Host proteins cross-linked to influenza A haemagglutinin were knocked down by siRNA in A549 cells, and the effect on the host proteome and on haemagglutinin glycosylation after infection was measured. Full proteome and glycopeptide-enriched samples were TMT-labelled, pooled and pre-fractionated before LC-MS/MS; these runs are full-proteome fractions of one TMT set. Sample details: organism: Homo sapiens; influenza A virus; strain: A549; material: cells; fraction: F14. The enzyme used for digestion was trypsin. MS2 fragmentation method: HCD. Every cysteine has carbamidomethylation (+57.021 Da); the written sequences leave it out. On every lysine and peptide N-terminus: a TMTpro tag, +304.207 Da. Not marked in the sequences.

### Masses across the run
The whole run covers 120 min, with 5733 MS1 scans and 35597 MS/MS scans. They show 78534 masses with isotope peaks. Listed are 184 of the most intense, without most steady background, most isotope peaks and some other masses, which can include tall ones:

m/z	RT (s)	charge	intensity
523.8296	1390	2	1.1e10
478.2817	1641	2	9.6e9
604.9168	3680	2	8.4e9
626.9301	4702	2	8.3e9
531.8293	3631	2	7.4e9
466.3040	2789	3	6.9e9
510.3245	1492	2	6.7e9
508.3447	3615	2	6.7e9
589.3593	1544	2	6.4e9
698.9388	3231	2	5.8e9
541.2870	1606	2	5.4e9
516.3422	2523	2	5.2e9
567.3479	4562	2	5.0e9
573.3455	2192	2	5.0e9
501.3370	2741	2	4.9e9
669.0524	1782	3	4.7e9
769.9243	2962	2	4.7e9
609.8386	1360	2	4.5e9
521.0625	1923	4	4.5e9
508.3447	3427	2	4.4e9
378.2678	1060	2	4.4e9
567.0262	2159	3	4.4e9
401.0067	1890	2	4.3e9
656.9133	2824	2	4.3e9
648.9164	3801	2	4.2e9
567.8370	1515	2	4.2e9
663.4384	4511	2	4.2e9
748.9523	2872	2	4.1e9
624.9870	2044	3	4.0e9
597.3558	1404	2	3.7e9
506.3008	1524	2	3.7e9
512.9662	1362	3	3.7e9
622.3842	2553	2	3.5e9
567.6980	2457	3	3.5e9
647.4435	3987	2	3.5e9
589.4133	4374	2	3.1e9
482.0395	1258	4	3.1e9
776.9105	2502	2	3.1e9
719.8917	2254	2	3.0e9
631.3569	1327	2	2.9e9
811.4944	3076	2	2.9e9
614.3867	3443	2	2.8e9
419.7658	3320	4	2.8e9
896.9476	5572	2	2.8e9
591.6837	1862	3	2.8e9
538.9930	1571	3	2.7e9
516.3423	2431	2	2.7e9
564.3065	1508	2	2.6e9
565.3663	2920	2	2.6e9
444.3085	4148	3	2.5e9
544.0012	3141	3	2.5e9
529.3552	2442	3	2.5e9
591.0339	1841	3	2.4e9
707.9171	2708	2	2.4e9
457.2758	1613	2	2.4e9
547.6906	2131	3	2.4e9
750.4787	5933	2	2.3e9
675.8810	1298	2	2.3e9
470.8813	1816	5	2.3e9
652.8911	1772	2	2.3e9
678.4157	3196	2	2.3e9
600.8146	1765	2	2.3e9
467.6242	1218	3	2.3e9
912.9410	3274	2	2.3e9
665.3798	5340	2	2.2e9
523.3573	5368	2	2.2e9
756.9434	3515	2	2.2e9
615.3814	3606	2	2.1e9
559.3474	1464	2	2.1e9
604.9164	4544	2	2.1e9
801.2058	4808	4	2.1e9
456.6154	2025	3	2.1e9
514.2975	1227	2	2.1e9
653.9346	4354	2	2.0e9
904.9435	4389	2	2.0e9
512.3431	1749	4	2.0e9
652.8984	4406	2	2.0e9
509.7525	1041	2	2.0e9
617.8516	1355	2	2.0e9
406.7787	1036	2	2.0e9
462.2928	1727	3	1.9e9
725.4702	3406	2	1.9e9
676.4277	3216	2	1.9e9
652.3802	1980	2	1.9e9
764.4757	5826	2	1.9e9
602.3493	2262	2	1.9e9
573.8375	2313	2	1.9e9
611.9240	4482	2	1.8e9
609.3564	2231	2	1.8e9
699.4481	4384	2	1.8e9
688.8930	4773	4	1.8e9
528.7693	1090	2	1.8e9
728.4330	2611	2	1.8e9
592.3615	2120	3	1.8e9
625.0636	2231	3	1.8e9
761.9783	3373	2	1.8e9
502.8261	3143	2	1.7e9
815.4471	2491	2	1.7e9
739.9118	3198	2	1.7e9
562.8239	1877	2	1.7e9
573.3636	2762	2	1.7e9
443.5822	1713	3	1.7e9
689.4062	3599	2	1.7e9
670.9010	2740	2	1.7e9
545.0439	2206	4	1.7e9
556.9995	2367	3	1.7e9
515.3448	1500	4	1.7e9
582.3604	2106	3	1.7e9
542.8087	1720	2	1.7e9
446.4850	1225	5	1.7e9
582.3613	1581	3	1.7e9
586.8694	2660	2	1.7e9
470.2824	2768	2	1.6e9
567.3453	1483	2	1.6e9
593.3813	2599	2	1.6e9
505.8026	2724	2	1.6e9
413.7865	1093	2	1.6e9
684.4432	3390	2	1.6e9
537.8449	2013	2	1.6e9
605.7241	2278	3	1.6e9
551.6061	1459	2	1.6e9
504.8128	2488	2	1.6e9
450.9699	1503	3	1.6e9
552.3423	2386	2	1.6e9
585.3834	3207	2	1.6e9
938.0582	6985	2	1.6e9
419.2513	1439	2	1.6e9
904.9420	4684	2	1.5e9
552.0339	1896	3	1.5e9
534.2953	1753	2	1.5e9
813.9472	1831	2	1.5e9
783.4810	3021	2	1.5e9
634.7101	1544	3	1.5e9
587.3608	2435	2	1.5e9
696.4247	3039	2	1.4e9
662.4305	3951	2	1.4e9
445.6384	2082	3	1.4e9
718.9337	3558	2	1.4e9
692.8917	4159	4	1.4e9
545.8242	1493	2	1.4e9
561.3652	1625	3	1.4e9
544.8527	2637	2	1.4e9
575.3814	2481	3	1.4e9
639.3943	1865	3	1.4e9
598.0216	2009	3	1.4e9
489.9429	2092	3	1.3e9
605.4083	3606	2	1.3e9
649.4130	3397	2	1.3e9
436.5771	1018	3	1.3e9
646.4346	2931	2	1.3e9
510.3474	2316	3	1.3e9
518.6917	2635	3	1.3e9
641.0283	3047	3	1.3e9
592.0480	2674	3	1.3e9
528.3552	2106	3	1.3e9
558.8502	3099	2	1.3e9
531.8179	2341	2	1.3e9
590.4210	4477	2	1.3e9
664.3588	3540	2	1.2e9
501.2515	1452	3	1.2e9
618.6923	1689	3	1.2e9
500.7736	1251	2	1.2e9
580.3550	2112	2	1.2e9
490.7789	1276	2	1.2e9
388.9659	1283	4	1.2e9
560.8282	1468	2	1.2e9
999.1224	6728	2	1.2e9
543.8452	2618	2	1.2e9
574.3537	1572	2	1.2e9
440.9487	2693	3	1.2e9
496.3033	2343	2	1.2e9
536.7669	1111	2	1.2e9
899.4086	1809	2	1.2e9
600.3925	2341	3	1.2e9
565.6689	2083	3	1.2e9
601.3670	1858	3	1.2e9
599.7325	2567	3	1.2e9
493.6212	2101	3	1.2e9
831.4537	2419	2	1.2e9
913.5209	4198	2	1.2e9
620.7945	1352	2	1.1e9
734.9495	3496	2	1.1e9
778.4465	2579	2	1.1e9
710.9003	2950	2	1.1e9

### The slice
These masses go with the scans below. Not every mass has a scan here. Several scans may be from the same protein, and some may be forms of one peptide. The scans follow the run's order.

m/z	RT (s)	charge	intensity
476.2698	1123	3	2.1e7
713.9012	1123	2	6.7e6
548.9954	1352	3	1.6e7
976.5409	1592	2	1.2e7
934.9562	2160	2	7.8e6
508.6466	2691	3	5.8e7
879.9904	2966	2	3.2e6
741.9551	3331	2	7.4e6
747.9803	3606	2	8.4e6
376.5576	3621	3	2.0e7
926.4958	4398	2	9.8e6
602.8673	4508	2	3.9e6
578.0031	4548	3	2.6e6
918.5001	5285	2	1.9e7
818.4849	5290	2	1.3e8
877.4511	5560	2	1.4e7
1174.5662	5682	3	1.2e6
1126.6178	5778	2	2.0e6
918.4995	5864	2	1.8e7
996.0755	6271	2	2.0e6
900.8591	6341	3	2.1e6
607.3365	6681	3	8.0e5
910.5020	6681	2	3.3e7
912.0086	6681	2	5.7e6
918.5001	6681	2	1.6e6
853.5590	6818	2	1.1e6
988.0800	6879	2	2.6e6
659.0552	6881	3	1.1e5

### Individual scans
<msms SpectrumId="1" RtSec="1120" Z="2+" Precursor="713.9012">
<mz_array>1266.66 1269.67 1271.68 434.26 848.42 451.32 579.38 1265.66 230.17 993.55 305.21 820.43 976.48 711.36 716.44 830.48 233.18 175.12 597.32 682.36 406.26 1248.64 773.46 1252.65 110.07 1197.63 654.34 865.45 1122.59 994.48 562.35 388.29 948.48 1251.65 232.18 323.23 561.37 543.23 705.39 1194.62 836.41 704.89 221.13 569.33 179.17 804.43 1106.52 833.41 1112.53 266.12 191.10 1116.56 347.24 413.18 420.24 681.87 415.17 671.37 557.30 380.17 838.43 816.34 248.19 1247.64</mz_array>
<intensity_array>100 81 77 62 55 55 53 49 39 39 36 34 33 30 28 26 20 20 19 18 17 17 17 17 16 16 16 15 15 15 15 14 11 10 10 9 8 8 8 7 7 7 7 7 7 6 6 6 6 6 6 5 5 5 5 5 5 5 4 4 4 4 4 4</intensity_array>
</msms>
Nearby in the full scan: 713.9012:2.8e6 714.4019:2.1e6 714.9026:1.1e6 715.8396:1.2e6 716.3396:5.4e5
Assignment: EYGGHQK
Est. probability: 99%
Protein: Target of rapamycin complex subunit LST8 (MLST8, Q9BVC4)
Marked peaks: immonium H at 110.07 | whole tag at 305.21 | GGHQ internal at 380.17 | a1 at 406.26 | YGGH internal at 415.17 | b1 at 434.26 | y1 at 451.32 | y2-H2O at 561.37 | y2-NH3 at 562.35 | a2 at 569.33 | y2 at 579.38 | b2 at 597.32 | b3 at 654.34 | precursor-H2O++ at 704.89 | precursor-NH3++ at 705.39 | b4 at 711.36 | y3 at 716.44 | y4 at 773.46 | a5 at 820.43 | y5 at 830.48 | b5 at 848.42 | a6 at 948.48 | b6 at 976.48 | y6 at 993.55

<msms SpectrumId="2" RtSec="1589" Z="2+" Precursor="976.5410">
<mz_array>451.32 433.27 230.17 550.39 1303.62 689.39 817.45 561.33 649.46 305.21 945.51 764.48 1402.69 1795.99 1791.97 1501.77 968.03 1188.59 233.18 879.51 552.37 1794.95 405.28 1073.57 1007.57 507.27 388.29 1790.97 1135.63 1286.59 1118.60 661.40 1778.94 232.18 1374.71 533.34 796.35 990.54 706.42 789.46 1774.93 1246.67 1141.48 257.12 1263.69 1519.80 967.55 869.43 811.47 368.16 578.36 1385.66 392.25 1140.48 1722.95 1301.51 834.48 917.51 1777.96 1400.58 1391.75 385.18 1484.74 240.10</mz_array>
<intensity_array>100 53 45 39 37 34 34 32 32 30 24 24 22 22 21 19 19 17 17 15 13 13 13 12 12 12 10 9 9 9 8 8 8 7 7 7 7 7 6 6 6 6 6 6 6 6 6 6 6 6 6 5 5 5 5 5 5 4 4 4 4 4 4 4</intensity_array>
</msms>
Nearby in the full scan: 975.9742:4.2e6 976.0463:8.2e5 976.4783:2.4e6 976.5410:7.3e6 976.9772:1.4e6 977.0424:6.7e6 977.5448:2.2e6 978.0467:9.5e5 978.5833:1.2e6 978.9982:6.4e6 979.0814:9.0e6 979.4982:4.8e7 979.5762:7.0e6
Assignment: QQQQQQN(deam)DVVK
Est. probability: 99%
Protein: Ras-related protein Rab-35 (RAB35, Q15286)
Marked peaks: QQ internal at 257.12 | whole tag at 305.21 | QQQ internal at 385.18 | a1 at 405.28 | b1 at 433.27 | y1 at 451.32 | a2 at 533.34 | y2 at 550.39 | b2 at 561.33 | y3 at 649.46 | a3 at 661.40 | b3 at 689.39 | y4 at 764.48 | a4 at 789.46 | b4 at 817.45 | y5 at 879.51 | a5 at 917.51 | b5 at 945.51 | precursor-NH3++ at 968.03 | y6-NH3 at 990.54 | y6 at 1007.57 | b6 at 1073.57 | y7-NH3 at 1118.60 | y7 at 1135.63 | b7 at 1188.59 | y8-NH3 at 1246.67 | y8 at 1263.69 | b8-NH3 at 1286.59 | b8 at 1303.62 | y9-NH3 at 1374.71 | b9-NH3 at 1385.66 | y9 at 1391.75 | b9 at 1402.69 | b10-NH3 at 1484.74 | b10 at 1501.77 | y10 at 1519.80

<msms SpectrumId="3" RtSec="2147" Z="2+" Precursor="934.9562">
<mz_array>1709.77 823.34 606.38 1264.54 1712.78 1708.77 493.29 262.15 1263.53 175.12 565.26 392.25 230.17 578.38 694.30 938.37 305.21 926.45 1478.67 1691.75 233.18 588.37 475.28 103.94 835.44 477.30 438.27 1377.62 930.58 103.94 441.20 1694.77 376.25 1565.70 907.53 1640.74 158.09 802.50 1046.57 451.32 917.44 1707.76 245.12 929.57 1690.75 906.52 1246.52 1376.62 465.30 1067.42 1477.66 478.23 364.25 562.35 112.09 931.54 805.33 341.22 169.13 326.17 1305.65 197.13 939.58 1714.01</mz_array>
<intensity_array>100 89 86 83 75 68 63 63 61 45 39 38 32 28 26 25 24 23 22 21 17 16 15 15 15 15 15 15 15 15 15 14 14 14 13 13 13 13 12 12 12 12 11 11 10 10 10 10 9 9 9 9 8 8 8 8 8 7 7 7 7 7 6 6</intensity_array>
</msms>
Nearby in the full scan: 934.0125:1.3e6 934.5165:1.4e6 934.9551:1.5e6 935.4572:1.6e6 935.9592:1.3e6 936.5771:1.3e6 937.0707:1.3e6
Assignment: STLPVEDEESSESR
Est. probability: 99%
Protein: General transcription factor II-I (GTF2I, P78347)
Marked peaks: immonium R-NH3 at 112.09 | y1-NH3 at 158.09 | PV-CO internal at 169.13 | y1 at 175.12 | PV internal at 197.13 | y2-NH3 at 245.12 | y2 at 262.15 | whole tag at 305.21 | PVE internal at 326.17 | a1 at 364.25 | b1 at 392.25 | PVED internal at 441.20 | a2 at 465.30 | b2-H2O at 475.28 | y4 at 478.23 | b2 at 493.29 | y5 at 565.26 | a3 at 578.38 | b3-H2O at 588.37 | b3 at 606.38 | y6 at 694.30 | b5 at 802.50 | y7-H2O at 805.33 | y7 at 823.34 | precursor-NH3++ at 926.45 | b6 at 931.54 | y8 at 938.37 | b7 at 1046.57 | y9 at 1067.42 | y11 at 1263.53 | y11 13C at 1264.54 | y12 at 1376.62 | y12 13C at 1377.62 | y13 at 1477.66

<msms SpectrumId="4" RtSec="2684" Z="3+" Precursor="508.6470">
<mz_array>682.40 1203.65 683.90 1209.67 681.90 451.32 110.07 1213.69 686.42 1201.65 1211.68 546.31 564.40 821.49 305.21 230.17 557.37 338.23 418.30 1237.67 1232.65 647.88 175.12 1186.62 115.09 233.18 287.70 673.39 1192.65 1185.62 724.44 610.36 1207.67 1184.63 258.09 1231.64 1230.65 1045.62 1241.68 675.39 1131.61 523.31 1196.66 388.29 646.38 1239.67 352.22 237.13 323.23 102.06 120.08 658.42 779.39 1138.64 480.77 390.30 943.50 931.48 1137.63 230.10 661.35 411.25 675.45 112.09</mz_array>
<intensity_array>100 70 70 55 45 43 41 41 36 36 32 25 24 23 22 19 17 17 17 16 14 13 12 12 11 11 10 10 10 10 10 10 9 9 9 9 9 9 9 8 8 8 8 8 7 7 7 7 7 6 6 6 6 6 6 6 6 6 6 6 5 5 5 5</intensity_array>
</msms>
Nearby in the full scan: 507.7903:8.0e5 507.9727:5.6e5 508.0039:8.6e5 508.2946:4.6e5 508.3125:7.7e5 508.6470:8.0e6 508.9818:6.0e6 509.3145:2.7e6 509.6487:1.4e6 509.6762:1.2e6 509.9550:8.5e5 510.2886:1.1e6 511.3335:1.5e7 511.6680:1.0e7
Assignment: IREPCLK
Est. probability: 99%
Protein: Dynamin-1 (DNM1, Q05193)
Marked peaks: immonium E at 102.06 | immonium R-NH3 at 112.09 | b2++ at 287.70 | whole tag at 305.21 | b3++ at 352.22 | a1 at 390.30 | y4++ at 411.25 | b1 at 418.30 | y1 at 451.32 | b5++ at 480.77 | b2-NH3 at 557.37 | y2 at 564.40 | a3 at 675.45 | b3-NH3 at 686.42 | y3 at 724.44 | y4 at 821.49 | b5-NH3 at 943.50

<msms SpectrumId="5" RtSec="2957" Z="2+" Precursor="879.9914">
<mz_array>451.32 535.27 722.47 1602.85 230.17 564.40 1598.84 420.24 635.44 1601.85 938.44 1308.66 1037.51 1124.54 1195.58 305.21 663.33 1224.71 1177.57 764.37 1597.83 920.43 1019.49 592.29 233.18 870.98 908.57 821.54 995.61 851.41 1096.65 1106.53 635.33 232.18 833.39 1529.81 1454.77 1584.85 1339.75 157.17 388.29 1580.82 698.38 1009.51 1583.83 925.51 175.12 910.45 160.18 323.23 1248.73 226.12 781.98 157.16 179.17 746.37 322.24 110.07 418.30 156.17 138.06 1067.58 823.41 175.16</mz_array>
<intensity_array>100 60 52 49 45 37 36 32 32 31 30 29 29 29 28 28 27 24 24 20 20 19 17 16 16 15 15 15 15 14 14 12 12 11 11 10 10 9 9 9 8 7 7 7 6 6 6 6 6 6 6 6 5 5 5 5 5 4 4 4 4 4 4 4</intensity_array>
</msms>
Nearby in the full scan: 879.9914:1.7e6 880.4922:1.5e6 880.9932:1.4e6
Assignment: DDGATSSVSALK
Est. probability: 99%
Protein: DNA polymerase epsilon catalytic subunit A (POLE, Q07864)
Marked peaks: whole tag at 305.21 | b1 at 420.24 | y1 at 451.32 | b2 at 535.27 | y2 at 564.40 | b3 at 592.29 | a4 at 635.33 | y3 at 635.44 | b4 at 663.33 | y4 at 722.47 | b5-H2O at 746.37 | b5 at 764.37 | y5 at 821.54 | a6 at 823.41 | b6-H2O at 833.39 | b6 at 851.41 | precursor-H2O++ at 870.98 | y6 at 908.57 | a7 at 910.45 | b7-H2O at 920.43 | b7 at 938.44 | y7 at 995.61 | a8 at 1009.51 | b8-H2O at 1019.49 | b8 at 1037.51 | y8 at 1096.65 | b9-H2O at 1106.53 | b9 at 1124.54 | b10-H2O at 1177.57 | b10 at 1195.58 | y10 at 1224.71 | b11 at 1308.66 | y11 at 1339.75

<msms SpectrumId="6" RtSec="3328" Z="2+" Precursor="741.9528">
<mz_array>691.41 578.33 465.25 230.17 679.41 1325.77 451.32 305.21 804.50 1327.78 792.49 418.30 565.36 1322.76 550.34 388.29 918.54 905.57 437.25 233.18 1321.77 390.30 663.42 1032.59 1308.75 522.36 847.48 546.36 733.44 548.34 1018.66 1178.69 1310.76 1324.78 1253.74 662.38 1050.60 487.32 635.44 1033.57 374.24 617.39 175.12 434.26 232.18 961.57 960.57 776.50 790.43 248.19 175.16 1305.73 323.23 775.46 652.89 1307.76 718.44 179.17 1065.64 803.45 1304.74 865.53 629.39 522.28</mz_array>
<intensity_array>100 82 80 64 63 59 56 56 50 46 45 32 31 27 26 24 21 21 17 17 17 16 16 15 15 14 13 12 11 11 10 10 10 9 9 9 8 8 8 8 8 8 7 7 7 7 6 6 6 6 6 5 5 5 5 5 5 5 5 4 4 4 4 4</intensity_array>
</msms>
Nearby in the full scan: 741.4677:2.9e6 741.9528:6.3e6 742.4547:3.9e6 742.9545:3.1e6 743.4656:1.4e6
Assignment: CIIINNK
Est. probability: 99%
Protein: Caspase-7 (CASP7, P55210) (or a close relative)
Marked peaks: whole tag at 305.21 | a1 at 437.25 | y1 at 451.32 | b1 at 465.25 | y2-NH3 at 548.34 | a2 at 550.34 | y2 at 565.36 | b2 at 578.33 | y3-NH3 at 662.38 | a3 at 663.42 | y3 at 679.41 | b3 at 691.41 | precursor-NH3++ at 733.44 | y4-NH3 at 775.46 | a4 at 776.50 | y4 at 792.49 | b4 at 804.50 | y5 at 905.57 | b5 at 918.54 | y6 at 1018.66 | b6 at 1032.59

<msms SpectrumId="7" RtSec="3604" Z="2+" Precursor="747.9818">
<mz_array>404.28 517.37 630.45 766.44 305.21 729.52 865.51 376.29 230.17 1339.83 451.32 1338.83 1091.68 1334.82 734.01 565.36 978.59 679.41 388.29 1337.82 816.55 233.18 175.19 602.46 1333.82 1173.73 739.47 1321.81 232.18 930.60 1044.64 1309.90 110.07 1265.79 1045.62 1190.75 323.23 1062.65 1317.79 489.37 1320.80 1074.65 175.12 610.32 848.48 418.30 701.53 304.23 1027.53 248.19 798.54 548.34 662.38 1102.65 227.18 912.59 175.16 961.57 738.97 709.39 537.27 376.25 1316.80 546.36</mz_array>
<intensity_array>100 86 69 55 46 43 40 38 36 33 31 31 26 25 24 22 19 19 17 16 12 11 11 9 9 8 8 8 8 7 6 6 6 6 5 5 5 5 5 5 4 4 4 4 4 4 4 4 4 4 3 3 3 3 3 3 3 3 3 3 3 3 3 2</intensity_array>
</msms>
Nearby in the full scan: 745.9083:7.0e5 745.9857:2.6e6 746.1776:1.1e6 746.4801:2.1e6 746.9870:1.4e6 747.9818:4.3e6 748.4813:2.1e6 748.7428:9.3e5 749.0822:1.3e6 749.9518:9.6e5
Assignment: VLIVSNNK
Est. probability: 99%
Protein: Leucine-rich repeat and calponin homology domain-containing protein 4 (LRCH4, O75427)
Marked peaks: LI internal at 227.18 | whole tag at 305.21 | a1 at 376.29 | b1 at 404.28 | y1 at 451.32 | a2 at 489.37 | b2 at 517.37 | y2-NH3 at 548.34 | y2 at 565.36 | a3 at 602.46 | b3 at 630.45 | y3-NH3 at 662.38 | y3 at 679.41 | a4 at 701.53 | b4 at 729.52 | precursor-H2O++ at 738.97 | precursor-NH3++ at 739.47 | y4 at 766.44 | b5-H2O at 798.54 | b5 at 816.55 | y5-NH3 at 848.48 | y5 at 865.51 | b6-H2O at 912.59 | b6 at 930.60 | y6-NH3 at 961.57 | y6 at 978.59 | b7 at 1044.64 | y7-NH3 at 1074.65 | y7 at 1091.68

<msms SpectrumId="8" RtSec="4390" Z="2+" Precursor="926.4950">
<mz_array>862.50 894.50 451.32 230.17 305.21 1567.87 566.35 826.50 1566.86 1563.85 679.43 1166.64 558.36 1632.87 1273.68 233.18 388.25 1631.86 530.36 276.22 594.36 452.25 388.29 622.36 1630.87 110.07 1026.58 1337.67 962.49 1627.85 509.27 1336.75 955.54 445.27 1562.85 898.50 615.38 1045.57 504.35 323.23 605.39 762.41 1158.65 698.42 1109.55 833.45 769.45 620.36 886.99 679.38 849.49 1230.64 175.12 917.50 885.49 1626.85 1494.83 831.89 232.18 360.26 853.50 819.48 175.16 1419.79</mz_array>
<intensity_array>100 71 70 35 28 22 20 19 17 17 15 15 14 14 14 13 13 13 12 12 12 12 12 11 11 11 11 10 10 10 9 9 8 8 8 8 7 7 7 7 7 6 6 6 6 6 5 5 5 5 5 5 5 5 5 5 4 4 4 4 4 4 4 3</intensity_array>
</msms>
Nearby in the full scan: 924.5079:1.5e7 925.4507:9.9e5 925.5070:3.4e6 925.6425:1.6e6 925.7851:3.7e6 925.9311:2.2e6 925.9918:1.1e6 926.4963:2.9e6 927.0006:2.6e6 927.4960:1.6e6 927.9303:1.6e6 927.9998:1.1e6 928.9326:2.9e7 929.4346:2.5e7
Assignment: M(ox)GIGM(ox)AEFLDK
Est. probability: 99%
Protein: Squalene synthase (FDFT1, P37268)
Marked peaks: whole tag at 305.21 | b2-CH4SO at 445.27 | y1 at 451.32 | b1 at 452.25 | b2 at 509.27 | b3-CH4SO at 558.36 | y2 at 566.35 | a3 at 594.36 | b4-CH4SO at 615.38 | b3 at 622.36 | b4 at 679.38 | y3 at 679.43 | b5-CH4SO at 762.41 | y4 at 826.50 | b6-CH4SO at 833.45 | precursor-CH4SO++ at 894.50 | precursor-H2O++ at 917.50 | y5 at 955.54 | b7-CH4SO at 962.49 | y6 at 1026.58 | y8-CH4SO at 1166.64 | y8 at 1230.64 | y10-CH4SO at 1336.75 | b10-CH4SO at 1337.67

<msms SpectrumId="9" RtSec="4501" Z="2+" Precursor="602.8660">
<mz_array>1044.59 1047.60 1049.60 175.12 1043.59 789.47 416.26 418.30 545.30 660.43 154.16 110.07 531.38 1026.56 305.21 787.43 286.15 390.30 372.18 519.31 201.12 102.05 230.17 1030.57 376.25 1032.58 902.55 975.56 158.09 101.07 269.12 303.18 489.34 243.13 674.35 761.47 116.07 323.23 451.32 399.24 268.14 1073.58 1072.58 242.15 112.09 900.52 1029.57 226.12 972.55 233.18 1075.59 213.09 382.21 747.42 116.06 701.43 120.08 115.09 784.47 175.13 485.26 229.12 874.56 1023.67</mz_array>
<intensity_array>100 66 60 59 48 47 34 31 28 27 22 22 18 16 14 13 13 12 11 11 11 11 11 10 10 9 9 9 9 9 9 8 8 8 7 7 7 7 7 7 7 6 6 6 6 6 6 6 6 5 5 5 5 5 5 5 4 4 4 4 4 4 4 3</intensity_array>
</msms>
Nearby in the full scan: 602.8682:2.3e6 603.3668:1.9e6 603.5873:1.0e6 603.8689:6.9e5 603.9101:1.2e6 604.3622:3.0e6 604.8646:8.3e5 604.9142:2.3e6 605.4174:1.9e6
Assignment: LLEELQR
Est. probability: 75%
Runners-up: LIEELQR (20%)
These differ only by I and L, which have the same mass.
Protein: Myotubularin-related protein 5 (SBF1, O95248) (or a close relative)
Marked peaks (first sequence): immonium Q at 101.07 | immonium E at 102.05 | immonium R-NH3 at 112.09 | y1-NH3 at 158.09 | y1 at 175.12 | y2-NH3 at 286.15 | y2 at 303.18 | whole tag at 305.21 | LEE internal at 372.18 | a1 at 390.30 | y3-NH3 at 399.24 | y3 at 416.26 | b1 at 418.30 | LEEL internal at 485.26 | b2 at 531.38 | y4 at 545.30 | b3 at 660.43 | y5 at 674.35 | a4 at 761.47 | y6 at 787.43 | b4 at 789.47 | a5 at 874.56 | b5 at 902.55

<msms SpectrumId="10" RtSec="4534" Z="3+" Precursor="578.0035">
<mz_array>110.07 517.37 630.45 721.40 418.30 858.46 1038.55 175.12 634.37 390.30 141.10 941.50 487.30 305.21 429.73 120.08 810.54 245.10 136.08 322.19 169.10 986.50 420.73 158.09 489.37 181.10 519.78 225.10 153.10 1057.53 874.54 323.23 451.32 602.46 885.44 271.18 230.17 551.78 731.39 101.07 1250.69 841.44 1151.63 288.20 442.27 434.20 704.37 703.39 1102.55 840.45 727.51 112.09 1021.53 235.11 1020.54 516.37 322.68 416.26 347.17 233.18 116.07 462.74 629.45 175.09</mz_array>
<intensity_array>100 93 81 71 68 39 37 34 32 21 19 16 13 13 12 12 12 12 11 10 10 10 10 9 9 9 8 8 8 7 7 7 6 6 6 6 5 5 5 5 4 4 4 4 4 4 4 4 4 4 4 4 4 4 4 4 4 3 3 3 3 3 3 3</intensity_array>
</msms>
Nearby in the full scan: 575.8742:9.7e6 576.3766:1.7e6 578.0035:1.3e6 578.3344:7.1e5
Assignment: IVLPM(ox)HSFAQLR
Est. probability: 99%
Protein: Trafficking protein particle complex subunit 10 (TRAPPC10, P48553)
Marked peaks: immonium Q at 101.07 | immonium H at 110.07 | immonium R-NH3 at 112.09 | immonium F at 120.08 | y1-NH3 at 158.09 | y1 at 175.12 | HS internal at 225.10 | SF internal at 235.11 | PM(ox) internal at 245.10 | y2-NH3 at 271.18 | y2 at 288.20 | whole tag at 305.21 | FAQ internal at 347.17 | a1 at 390.30 | y3 at 416.26 | b1 at 418.30 | y7-H2O++ at 420.73 | y7++ at 429.73 | SFAQ internal at 434.20 | y4 at 487.30 | a2 at 489.37 | b2 at 517.37 | y9-CH4SO++ at 519.78 | y9++ at 551.78 | a3 at 602.46 | b3 at 630.45 | y5 at 634.37 | y6-H2O at 703.39 | y6-NH3 at 704.37 | y6 at 721.40 | b4 at 727.51 | b5-CH4SO at 810.54 | y7-H2O at 840.45 | y7-NH3 at 841.44 | y7 at 858.46 | b5 at 874.54 | y8-CH4SO at 941.50 | y9-CH4SO at 1038.55 | y9 at 1102.55 | y10-CH4SO at 1151.63

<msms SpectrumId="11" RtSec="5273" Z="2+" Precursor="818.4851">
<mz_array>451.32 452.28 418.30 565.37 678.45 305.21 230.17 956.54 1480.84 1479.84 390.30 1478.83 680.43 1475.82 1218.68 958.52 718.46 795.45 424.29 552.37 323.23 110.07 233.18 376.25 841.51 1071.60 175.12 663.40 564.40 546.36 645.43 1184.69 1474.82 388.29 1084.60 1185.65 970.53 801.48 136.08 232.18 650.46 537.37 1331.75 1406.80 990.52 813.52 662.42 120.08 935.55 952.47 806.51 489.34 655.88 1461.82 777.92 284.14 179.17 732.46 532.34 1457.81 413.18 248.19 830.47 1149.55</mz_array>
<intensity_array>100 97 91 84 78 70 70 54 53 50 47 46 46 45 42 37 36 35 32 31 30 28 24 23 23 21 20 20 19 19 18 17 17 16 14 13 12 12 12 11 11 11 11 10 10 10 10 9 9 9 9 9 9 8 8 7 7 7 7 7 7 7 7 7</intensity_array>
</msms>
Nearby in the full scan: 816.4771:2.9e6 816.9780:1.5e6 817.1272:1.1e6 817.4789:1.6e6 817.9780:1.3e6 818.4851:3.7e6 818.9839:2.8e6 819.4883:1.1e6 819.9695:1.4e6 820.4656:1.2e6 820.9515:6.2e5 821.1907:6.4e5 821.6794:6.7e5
Assignment: FLLYDQTK
Est. probability: 99%
Protein: Polymerase delta-interacting protein 2 (POLDIP2, Q9Y2S7)
Marked peaks: immonium F at 120.08 | immonium Y at 136.08 | whole tag at 305.21 | a1 at 424.29 | y1 at 451.32 | b1 at 452.28 | a2 at 537.37 | y2 at 552.37 | b2 at 565.37 | a3 at 650.46 | y3-H2O at 662.42 | y3-NH3 at 663.40 | b3 at 678.45 | y3 at 680.43 | y4 at 795.45 | a4 at 813.52 | b4 at 841.51 | b5 at 956.54 | y5 at 958.52 | y6 at 1071.60 | b6 at 1084.60 | y7 at 1184.69 | b7 at 1185.65

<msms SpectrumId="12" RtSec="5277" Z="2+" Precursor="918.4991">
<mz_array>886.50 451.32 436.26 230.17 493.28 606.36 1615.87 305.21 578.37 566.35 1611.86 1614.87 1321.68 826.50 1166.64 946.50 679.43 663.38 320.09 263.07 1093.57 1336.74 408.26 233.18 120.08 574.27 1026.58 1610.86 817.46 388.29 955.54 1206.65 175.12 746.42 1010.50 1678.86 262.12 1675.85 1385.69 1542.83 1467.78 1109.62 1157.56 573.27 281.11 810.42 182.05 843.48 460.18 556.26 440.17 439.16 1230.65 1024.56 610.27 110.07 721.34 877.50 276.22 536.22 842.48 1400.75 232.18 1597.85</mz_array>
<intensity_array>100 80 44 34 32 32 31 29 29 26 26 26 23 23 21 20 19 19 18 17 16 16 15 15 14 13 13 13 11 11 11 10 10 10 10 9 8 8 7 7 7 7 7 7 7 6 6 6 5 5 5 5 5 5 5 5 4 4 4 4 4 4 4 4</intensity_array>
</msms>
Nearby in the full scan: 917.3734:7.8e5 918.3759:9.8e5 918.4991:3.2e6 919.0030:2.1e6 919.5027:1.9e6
Compared with scan 8, the neutral mass is about 15.99 Da lighter. Recurring here: scan 8's y1, y2, y3, y4, y5, y6 and y8. Shifted by that mass: that scan's b1 to 436.26, b2 to 493.28, b3 to 606.36, b4 to 663.38.
Assignment: MGIGM(ox)AEFLDK
Est. probability: 99%
Protein: Squalene synthase (FDFT1, P37268)
Marked peaks: immonium F at 120.08 | whole tag at 305.21 | a1 at 408.26 | b1 at 436.26 | y1 at 451.32 | b2 at 493.28 | y2 at 566.35 | a3 at 578.37 | b3 at 606.36 | b4 at 663.38 | y3 at 679.43 | b5-CH4SO at 746.42 | b5 at 810.42 | b6-CH4SO at 817.46 | y4 at 826.50 | precursor-CH4SO++ at 886.50 | b7-CH4SO at 946.50 | y5 at 955.54 | b7 at 1010.50 | y6 at 1026.58 | b8-CH4SO at 1093.57 | y7-CH4SO at 1109.62 | b8 at 1157.56 | y8-CH4SO at 1166.64 | b9-CH4SO at 1206.65 | y8 at 1230.65 | b10-CH4SO at 1321.68 | y10-CH4SO at 1336.74 | b10 at 1385.69 | y10 at 1400.75

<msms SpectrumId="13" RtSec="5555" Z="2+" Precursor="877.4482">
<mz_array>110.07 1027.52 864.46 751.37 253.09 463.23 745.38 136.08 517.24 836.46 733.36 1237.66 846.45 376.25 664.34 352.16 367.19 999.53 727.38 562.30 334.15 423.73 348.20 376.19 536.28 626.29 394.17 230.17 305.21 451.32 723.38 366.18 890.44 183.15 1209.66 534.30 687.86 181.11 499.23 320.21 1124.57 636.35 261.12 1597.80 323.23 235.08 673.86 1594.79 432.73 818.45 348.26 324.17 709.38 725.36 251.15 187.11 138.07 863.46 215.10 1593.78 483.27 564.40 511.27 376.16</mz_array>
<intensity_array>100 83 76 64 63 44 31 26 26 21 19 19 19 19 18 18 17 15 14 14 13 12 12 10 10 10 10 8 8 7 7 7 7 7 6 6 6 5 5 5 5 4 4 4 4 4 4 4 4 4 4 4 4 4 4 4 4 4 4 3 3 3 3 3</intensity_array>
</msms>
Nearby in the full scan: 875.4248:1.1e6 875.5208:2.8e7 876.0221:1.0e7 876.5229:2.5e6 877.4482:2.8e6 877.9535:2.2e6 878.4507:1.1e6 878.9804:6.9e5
Assignment: unassigned

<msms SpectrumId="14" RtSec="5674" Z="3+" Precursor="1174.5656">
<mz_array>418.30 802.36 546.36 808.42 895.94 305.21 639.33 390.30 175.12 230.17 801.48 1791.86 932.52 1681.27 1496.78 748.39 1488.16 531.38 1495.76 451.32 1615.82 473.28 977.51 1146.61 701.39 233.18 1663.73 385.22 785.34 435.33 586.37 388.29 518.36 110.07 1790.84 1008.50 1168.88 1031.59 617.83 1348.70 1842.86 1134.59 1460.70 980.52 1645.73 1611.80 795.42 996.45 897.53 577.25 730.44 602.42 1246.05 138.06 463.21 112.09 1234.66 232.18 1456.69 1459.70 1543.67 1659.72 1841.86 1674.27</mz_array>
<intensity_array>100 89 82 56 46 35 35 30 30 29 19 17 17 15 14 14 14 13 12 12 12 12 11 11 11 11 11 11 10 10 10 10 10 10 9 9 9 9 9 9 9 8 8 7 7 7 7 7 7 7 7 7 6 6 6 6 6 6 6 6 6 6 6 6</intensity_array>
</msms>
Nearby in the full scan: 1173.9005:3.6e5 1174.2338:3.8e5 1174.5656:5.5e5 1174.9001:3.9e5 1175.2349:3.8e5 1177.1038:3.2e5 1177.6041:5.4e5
Assignment: LQPSAMVDEATCAACDFNKPGANCQR with an M+2 precursor
Est. probability: 95%
Protein: DNA polymerase epsilon catalytic subunit A (POLE, Q07864)
Marked peaks: immonium R-NH3 at 112.09 | y1 at 175.12 | whole tag at 305.21 | a1 at 390.30 | b1 at 418.30 | y3 at 463.21 | a2 at 518.36 | b2 at 546.36 | y4 at 577.25 | y8++ at 617.83 | b4 at 730.44 | y10++ at 748.39 | y7-NH3 at 785.34 | b5 at 801.48 | y7 at 802.36 | b6 at 932.52 | b7 at 1031.59 | b8 at 1146.61 | y8 at 1234.66 | y9 at 1348.70 | y10 at 1495.76 | y10 13C at 1496.78 | y13 at 1841.86 | y13 13C at 1842.86

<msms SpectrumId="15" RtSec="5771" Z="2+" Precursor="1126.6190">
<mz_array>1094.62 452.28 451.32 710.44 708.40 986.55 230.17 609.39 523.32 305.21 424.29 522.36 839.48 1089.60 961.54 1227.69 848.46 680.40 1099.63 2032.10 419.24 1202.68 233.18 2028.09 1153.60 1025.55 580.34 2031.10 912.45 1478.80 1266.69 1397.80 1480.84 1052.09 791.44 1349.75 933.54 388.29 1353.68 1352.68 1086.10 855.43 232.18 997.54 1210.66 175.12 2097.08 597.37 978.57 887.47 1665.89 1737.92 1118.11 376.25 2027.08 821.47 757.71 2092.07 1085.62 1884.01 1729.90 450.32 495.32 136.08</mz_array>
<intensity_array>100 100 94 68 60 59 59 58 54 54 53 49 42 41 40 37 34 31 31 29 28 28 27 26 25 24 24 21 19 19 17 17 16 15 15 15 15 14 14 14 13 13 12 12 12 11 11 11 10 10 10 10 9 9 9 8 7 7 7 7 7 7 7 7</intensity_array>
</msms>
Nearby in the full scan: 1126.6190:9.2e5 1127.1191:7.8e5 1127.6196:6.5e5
Assignment: FAGQM(ox)GIQLFETSAK
Est. probability: 99%
Protein: Ras-related protein Rab-35 (RAB35, Q15286)
Marked peaks: whole tag at 305.21 | a1 at 424.29 | y1 at 451.32 | b1 at 452.28 | a2 at 495.32 | y2 at 522.36 | b2 at 523.32 | b3 at 580.34 | y3 at 609.39 | a4 at 680.40 | b4 at 708.40 | y4 at 710.44 | b5-CH4SO at 791.44 | y5-H2O at 821.47 | y5 at 839.48 | b6-CH4SO at 848.46 | b5 at 855.43 | b6 at 912.45 | b7-CH4SO at 961.54 | y6 at 986.55 | a7 at 997.54 | b7 at 1025.55 | b8-CH4SO at 1089.60 | precursor-CH4SO++ at 1094.62 | y7 at 1099.63 | precursor-NH3++ at 1118.11 | b8 at 1153.60 | b9-CH4SO at 1202.68 | y8-NH3 at 1210.66 | y8 at 1227.69 | b9 at 1266.69 | b10-CH4SO at 1349.75 | y10 at 1397.80 | b11-CH4SO at 1478.80 | y11-CH4SO at 1480.84 | b14-CH4SO at 1737.92

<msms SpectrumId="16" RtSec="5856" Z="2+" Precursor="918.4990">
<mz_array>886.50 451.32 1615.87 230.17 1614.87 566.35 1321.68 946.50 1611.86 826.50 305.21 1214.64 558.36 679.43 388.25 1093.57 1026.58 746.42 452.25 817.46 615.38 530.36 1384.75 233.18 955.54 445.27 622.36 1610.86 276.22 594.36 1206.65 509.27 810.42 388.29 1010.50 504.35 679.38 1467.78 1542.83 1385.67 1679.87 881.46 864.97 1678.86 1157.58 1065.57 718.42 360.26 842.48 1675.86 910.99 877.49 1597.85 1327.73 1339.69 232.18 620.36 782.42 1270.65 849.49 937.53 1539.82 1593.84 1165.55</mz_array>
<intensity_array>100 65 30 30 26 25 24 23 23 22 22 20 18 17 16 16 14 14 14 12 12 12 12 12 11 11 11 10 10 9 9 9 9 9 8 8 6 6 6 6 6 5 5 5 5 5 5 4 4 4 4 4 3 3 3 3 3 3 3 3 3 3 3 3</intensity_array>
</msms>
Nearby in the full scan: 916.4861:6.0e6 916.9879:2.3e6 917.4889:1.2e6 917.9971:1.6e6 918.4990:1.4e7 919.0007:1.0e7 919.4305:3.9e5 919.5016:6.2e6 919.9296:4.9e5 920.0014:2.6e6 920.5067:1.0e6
Same precursor as scan 12, but 10 min later. A modification may sit on another residue here, which would move the fragments between the two sites. Shared peaks include that scan's b8, b10, y1, y2, y3, y4, y5 and y6.
Assignment: M(ox)GIGMAEFLDK
Est. probability: 99%
Protein: Squalene synthase (FDFT1, P37268)
Marked peaks: whole tag at 305.21 | b2-CH4SO at 445.27 | y1 at 451.32 | b1 at 452.25 | b2 at 509.27 | b3-CH4SO at 558.36 | y2 at 566.35 | a3 at 594.36 | b4-CH4SO at 615.38 | b3 at 622.36 | b4 at 679.38 | y3 at 679.43 | b5-CH4SO at 746.42 | a5 at 782.42 | b5 at 810.42 | b6-CH4SO at 817.46 | y4 at 826.50 | b6 at 881.46 | precursor-CH4SO++ at 886.50 | y5-H2O at 937.53 | b7-CH4SO at 946.50 | y5 at 955.54 | b7 at 1010.50 | y6 at 1026.58 | b8-CH4SO at 1093.57 | b8 at 1157.58 | b9-CH4SO at 1206.65 | y8 at 1214.64 | b9 at 1270.65 | b10-CH4SO at 1321.68 | y9 at 1327.73 | y10 at 1384.75 | b10 at 1385.67

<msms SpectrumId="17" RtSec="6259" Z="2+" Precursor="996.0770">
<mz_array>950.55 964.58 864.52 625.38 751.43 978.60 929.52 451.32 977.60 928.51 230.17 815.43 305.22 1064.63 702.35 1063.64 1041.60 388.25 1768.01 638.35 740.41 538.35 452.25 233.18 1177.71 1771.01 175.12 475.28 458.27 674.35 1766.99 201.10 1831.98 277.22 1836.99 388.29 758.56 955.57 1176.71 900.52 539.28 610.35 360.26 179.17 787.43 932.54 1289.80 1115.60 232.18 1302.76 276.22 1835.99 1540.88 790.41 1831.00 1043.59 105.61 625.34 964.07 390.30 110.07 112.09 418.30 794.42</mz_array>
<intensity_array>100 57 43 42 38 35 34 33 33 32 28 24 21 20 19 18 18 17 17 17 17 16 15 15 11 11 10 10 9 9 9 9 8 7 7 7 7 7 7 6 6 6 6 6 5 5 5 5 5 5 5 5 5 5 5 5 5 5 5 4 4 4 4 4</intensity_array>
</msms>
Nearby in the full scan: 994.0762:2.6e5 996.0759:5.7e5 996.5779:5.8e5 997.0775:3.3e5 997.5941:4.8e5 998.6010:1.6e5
Assignment: M(ox)SYLLLPLDSSK
Est. probability: 99%
Protein: Myotubularin-related protein 5 (SBF1, O95248)
Marked peaks: whole tag at 305.22 | y1 at 451.32 | b1 at 452.25 | b2-CH4SO at 475.28 | y2 at 538.35 | b2 at 539.28 | y3 at 625.38 | b3-CH4SO at 638.35 | a3 at 674.35 | b3 at 702.35 | y4 at 740.41 | b4-CH4SO at 751.43 | a4 at 787.43 | b4 at 815.43 | b5-CH4SO at 864.52 | a5 at 900.52 | b5 at 928.51 | b5 13C at 929.52 | y6-H2O at 932.54 | y6 at 950.55 | precursor-CH4SO++ at 964.07 | b6-CH4SO at 977.60 | b6-CH4SO 13C at 978.60 | b6 at 1041.60 | y7 at 1063.64 | y7 13C at 1064.63 | y8 at 1176.71 | y9 at 1289.80 | b9-CH4SO at 1302.76

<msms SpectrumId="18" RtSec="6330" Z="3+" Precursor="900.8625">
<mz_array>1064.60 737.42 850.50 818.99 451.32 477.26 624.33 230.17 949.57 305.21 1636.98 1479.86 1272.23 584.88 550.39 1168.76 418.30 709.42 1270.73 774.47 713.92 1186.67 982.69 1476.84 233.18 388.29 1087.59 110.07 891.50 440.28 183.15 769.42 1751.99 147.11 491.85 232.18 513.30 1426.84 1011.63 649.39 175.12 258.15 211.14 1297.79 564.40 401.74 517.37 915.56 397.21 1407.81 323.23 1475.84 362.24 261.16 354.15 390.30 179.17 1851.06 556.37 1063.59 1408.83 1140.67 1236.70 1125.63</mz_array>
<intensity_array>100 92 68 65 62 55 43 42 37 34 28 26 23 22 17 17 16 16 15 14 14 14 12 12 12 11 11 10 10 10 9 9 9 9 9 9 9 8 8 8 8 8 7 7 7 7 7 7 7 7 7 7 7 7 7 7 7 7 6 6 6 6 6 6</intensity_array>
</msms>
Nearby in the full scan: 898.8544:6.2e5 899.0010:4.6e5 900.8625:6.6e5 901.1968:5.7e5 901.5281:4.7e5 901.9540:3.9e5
Assignment: GDFLIVDPIEEGEKVK
Est. probability: 99%
Protein: Probable RNA-binding protein EIF1AD (EIF1AD, Q8N9N8)
Marked peaks: PI-CO internal at 183.15 | PI internal at 211.14 | FL internal at 261.16 | whole tag at 305.21 | b1 at 362.24 | y1 at 451.32 | b2 at 477.26 | y3++ at 491.85 | y2 at 550.39 | y4++ at 556.37 | y5++ at 584.88 | b3 at 624.33 | a4 at 709.42 | y7++ at 713.92 | b4 at 737.42 | y9++ at 818.99 | b5 at 850.50 | b6 at 949.57 | y3 at 982.69 | b7 at 1064.60 | b15++ at 1125.63 | y5 at 1168.76 | y6 at 1297.79 | y7-H2O at 1408.83 | y7 at 1426.84 | y9 at 1636.98 | y10 at 1751.99 | y11 at 1851.06

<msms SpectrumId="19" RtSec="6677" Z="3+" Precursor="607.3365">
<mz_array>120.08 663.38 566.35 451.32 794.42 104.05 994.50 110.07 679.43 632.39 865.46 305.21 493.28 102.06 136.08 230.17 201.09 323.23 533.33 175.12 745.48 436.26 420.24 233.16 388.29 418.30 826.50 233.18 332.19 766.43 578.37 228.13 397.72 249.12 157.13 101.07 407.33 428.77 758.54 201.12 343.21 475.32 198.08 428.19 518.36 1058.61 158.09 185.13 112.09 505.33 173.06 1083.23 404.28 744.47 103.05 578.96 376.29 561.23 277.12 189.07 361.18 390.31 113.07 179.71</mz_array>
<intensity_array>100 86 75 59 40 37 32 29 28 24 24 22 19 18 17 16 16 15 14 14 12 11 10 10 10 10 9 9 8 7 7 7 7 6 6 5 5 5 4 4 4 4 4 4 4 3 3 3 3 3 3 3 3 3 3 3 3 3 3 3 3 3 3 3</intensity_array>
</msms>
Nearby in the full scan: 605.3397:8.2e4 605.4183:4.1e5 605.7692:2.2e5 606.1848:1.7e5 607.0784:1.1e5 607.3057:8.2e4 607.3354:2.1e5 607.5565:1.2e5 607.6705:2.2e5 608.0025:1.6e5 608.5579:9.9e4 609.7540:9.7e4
Relative to scan 16, this peptide measures about 16.00 Da lighter. Recurring here: that scan's y1, y2, y3 and y4. Moved by the same mass: that scan's b1 to 436.26, b2 to 493.28, b4 to 663.38, b5 to 794.42, b6 to 865.46.
Assignment: MGIGMAEFLDK
Est. probability: 99%
Protein: Squalene synthase (FDFT1, P37268)
Marked peaks: immonium E at 102.06 | immonium M at 104.05 | immonium F at 120.08 | GM internal at 189.07 | AE internal at 201.09 | GIG internal at 228.13 | EF-CO internal at 249.12 | EF internal at 277.12 | whole tag at 305.21 | b1 at 436.26 | y1 at 451.32 | b2 at 493.28 | y2 at 566.35 | a3 at 578.37 | b4 at 663.38 | y3 at 679.43 | a5 at 766.43 | b5 at 794.42 | y4 at 826.50 | b6 at 865.46 | b7 at 994.50

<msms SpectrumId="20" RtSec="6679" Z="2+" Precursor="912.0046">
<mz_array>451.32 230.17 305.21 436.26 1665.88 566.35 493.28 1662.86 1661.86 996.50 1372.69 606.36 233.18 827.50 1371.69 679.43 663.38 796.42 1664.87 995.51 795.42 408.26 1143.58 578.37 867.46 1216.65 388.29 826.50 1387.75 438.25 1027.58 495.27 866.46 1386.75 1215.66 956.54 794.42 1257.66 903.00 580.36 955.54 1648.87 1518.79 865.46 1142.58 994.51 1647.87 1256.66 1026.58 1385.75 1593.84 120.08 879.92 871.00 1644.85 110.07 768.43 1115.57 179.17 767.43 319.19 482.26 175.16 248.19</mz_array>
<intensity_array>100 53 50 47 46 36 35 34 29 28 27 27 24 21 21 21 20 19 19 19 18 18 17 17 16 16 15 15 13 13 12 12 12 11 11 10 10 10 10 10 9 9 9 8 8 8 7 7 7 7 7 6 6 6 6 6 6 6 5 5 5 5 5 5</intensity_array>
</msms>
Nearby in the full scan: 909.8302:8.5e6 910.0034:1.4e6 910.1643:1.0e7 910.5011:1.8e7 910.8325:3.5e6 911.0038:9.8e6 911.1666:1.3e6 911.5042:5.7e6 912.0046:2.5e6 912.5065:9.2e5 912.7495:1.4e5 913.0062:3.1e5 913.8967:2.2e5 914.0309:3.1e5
Assignment: MGIGMAEFLDK with an M+3 precursor
Est. probability: 99%
Protein: Squalene synthase (FDFT1, P37268)
Marked peaks: immonium F at 120.08 | whole tag at 305.21 | a1 at 408.26 | b1 at 436.26 | y1 at 451.32 | b2 at 493.28 | y2 at 566.35 | a3 at 578.37 | b3 at 606.36 | b4 at 663.38 | y3 at 679.43 | b5 at 794.42 | b5 13C at 795.42 | b5 13C2 at 796.42 | y4 at 826.50 | y4 13C at 827.50 | b6 at 865.46 | b6 13C at 866.46 | b6 13C2 at 867.46 | y5 at 955.54 | y5 13C at 956.54 | b7 at 994.51 | b7 13C at 995.51 | b7 13C2 at 996.50 | y6 at 1026.58 | y6 13C at 1027.58

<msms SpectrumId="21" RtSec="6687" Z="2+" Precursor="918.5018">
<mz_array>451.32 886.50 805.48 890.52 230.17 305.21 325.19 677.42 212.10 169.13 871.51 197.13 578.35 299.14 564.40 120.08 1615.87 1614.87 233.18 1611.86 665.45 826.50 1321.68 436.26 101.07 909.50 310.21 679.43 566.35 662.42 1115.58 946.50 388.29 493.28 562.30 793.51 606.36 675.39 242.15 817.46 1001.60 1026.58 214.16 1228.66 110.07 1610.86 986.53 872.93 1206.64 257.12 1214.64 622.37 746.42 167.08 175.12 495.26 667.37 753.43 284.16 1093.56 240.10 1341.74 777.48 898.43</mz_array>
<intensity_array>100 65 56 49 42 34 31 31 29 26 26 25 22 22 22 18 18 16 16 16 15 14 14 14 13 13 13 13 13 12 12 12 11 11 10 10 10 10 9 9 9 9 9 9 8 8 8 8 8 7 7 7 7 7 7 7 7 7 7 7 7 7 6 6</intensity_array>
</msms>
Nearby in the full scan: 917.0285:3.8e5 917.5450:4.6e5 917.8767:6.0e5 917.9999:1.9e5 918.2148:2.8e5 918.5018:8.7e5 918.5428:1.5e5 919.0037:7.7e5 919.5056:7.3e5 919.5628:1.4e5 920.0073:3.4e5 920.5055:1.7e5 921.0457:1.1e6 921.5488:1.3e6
The same precursor as scan 12, but 24 min later. The peaks in common include that scan's b1, b2, b3, y1, y2, y3, y4 and y6.
Assignment: MGIGM(ox)AEFLDK
Est. probability: 99%
Protein: Squalene synthase (FDFT1, P37268)
Marked peaks: immonium F at 120.08 | whole tag at 305.21 | b1 at 436.26 | y1 at 451.32 | b2 at 493.28 | y2 at 566.35 | b3 at 606.36 | y3 at 679.43 | b5-CH4SO at 746.42 | b6-CH4SO at 817.46 | y4 at 826.50 | precursor-CH4SO++ at 886.50 | precursor-H2O++ at 909.50 | b7-CH4SO at 946.50 | y6 at 1026.58 | b9-CH4SO at 1206.64 | b10-CH4SO at 1321.68

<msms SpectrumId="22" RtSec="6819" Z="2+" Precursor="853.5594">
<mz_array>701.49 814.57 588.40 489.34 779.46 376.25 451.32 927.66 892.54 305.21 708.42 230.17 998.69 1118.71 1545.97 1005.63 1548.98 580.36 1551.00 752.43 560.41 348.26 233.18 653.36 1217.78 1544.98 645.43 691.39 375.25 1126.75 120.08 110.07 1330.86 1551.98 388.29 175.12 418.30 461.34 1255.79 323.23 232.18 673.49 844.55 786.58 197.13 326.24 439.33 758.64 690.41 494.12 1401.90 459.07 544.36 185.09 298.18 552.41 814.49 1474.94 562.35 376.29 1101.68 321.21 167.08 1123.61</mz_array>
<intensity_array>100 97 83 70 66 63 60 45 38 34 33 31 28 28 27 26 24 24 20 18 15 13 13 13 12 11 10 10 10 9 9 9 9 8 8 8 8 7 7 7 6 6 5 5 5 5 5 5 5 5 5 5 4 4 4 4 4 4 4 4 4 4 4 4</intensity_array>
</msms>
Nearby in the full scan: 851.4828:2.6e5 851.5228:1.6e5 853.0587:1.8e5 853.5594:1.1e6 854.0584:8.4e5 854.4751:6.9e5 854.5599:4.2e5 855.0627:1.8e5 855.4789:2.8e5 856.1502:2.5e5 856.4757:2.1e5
Assignment: ALVLLIAQEK
Est. probability: 99%
Protein: Glutathione synthetase (GSS, P48637)
Marked peaks: whole tag at 305.21 | LVL internal at 326.24 | a1 at 348.26 | b1 at 376.25 | LVLL internal at 439.33 | y1 at 451.32 | a2 at 461.34 | b2 at 489.34 | a3 at 560.41 | y2-H2O at 562.35 | y2 at 580.36 | b3 at 588.40 | a4 at 673.49 | y3-H2O at 690.41 | y3-NH3 at 691.39 | b4 at 701.49 | y3 at 708.42 | y4 at 779.46 | a5 at 786.58 | b5 at 814.57 | precursor-H2O++ at 844.55 | y5 at 892.54 | b6 at 927.66 | b7 at 998.69 | y6 at 1005.63 | y7-NH3 at 1101.68 | y7 at 1118.71 | b8 at 1126.75 | y8 at 1217.78 | b9 at 1255.79 | y9 at 1330.86

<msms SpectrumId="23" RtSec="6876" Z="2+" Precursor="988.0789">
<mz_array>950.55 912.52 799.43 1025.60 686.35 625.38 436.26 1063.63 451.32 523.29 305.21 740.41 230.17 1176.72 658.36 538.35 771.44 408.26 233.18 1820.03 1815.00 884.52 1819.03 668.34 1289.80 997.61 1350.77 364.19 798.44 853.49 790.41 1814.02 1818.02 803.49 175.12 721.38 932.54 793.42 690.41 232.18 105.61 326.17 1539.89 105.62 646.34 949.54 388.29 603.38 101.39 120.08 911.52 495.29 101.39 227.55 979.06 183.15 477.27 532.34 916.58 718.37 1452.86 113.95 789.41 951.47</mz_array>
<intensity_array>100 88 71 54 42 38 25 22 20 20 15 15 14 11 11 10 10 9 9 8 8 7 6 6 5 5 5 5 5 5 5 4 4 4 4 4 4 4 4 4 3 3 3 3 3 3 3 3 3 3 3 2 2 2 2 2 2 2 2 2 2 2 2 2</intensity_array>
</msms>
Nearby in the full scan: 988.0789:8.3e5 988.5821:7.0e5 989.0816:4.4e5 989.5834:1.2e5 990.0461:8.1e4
Relative to scan 17, the neutral mass is about 16.00 Da lighter. The peaks in common include scan 17's y1, y2, y3, y4, y6, y7, y8 and y9. Shifted by that mass: scan 17's b1 to 436.26, b2 to 523.29, b3 to 686.35, b4 to 799.43, b5 to 912.52.
Assignment: MSYLLLPLDSSK
Est. probability: 99%
Protein: Myotubularin-related protein 5 (SBF1, O95248)
Marked peaks: whole tag at 305.21 | PLD internal at 326.17 | SYL internal at 364.19 | a1 at 408.26 | b1 at 436.26 | y1 at 451.32 | SYLL internal at 477.27 | a2 at 495.29 | b2 at 523.29 | y2 at 538.35 | y3 at 625.38 | a3 at 658.36 | b3-H2O at 668.34 | b3 at 686.35 | y4 at 740.41 | a4 at 771.44 | b4 at 799.43 | y5 at 853.49 | a5 at 884.52 | b5 at 912.52 | y6-H2O at 932.54 | y6 at 950.55 | a6 at 997.61 | b6 at 1025.60 | y7 at 1063.63 | y8 at 1176.72 | y9 at 1289.80 | b9 at 1350.77 | y10 at 1452.86 | y11 at 1539.89

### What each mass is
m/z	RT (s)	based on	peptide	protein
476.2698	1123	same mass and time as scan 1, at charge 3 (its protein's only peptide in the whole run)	EYGGHQK	MLST8 (rests on one peptide)
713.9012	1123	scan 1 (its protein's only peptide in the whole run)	EYGGHQK	MLST8 (rests on one peptide)
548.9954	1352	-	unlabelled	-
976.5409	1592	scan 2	QQQQQQN(deam)DVVK	RAB35
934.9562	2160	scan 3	STLPVEDEESSESR	GTF2I
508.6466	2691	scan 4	IREPCLK	DNM1
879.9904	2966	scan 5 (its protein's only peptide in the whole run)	DDGATSSVSALK	POLE (rests on one peptide)
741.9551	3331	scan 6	CIIINNK	CASP7 (or a close relative)
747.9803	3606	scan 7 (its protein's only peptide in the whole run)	VLIVSNNK	LRCH4 (rests on one peptide)
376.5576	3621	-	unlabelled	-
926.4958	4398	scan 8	M(ox)GIGM(ox)AEFLDK	FDFT1
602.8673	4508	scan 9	LLEELQR (I or L uncertain)	SBF1 (or a close relative)
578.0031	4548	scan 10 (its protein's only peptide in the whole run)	IVLPM(ox)HSFAQLR	TRAPPC10 (rests on one peptide)
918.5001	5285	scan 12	MGIGM(ox)AEFLDK	FDFT1
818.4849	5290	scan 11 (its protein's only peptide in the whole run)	FLLYDQTK	POLDIP2 (rests on one peptide)
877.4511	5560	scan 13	unlabelled	-
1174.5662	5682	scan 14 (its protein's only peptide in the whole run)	LQPSAMVDEATCAACDFNKPGANCQR with an M+2 precursor	POLE (rests on one peptide)
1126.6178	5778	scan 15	FAGQM(ox)GIQLFETSAK	RAB35
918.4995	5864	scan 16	M(ox)GIGMAEFLDK	FDFT1
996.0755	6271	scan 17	M(ox)SYLLLPLDSSK	SBF1
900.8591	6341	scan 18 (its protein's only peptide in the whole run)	GDFLIVDPIEEGEKVK	EIF1AD (rests on one peptide)
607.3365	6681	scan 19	MGIGMAEFLDK	FDFT1
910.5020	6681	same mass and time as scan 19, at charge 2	MGIGMAEFLDK	FDFT1
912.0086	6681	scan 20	MGIGMAEFLDK with an M+3 precursor	FDFT1
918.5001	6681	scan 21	MGIGM(ox)AEFLDK	FDFT1
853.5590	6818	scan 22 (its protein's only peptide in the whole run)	ALVLLIAQEK	GSS (rests on one peptide)
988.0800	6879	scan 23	MSYLLLPLDSSK	SBF1
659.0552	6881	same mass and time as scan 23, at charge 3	MSYLLLPLDSSK	SBF1

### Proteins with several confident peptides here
- Scans 2 and 15: 2 peptides of Ras-related protein Rab-35 (RAB35, Q15286). These scans cover residues 138-152 and 179-189 of its 201 residues.
- Scans 5 and 14: 2 peptides of DNA polymerase epsilon catalytic subunit A (POLE, Q07864). These scans cover residues 22-33 and 640-665 of its 2286 residues.
- Scans 9, 17 and 23: 2 peptides of Myotubularin-related protein 5 (SBF1, O95248). These scans cover residues 765-776 and 1654-1660 of its 1868 residues. 1 of the peptides could also come from a close relative.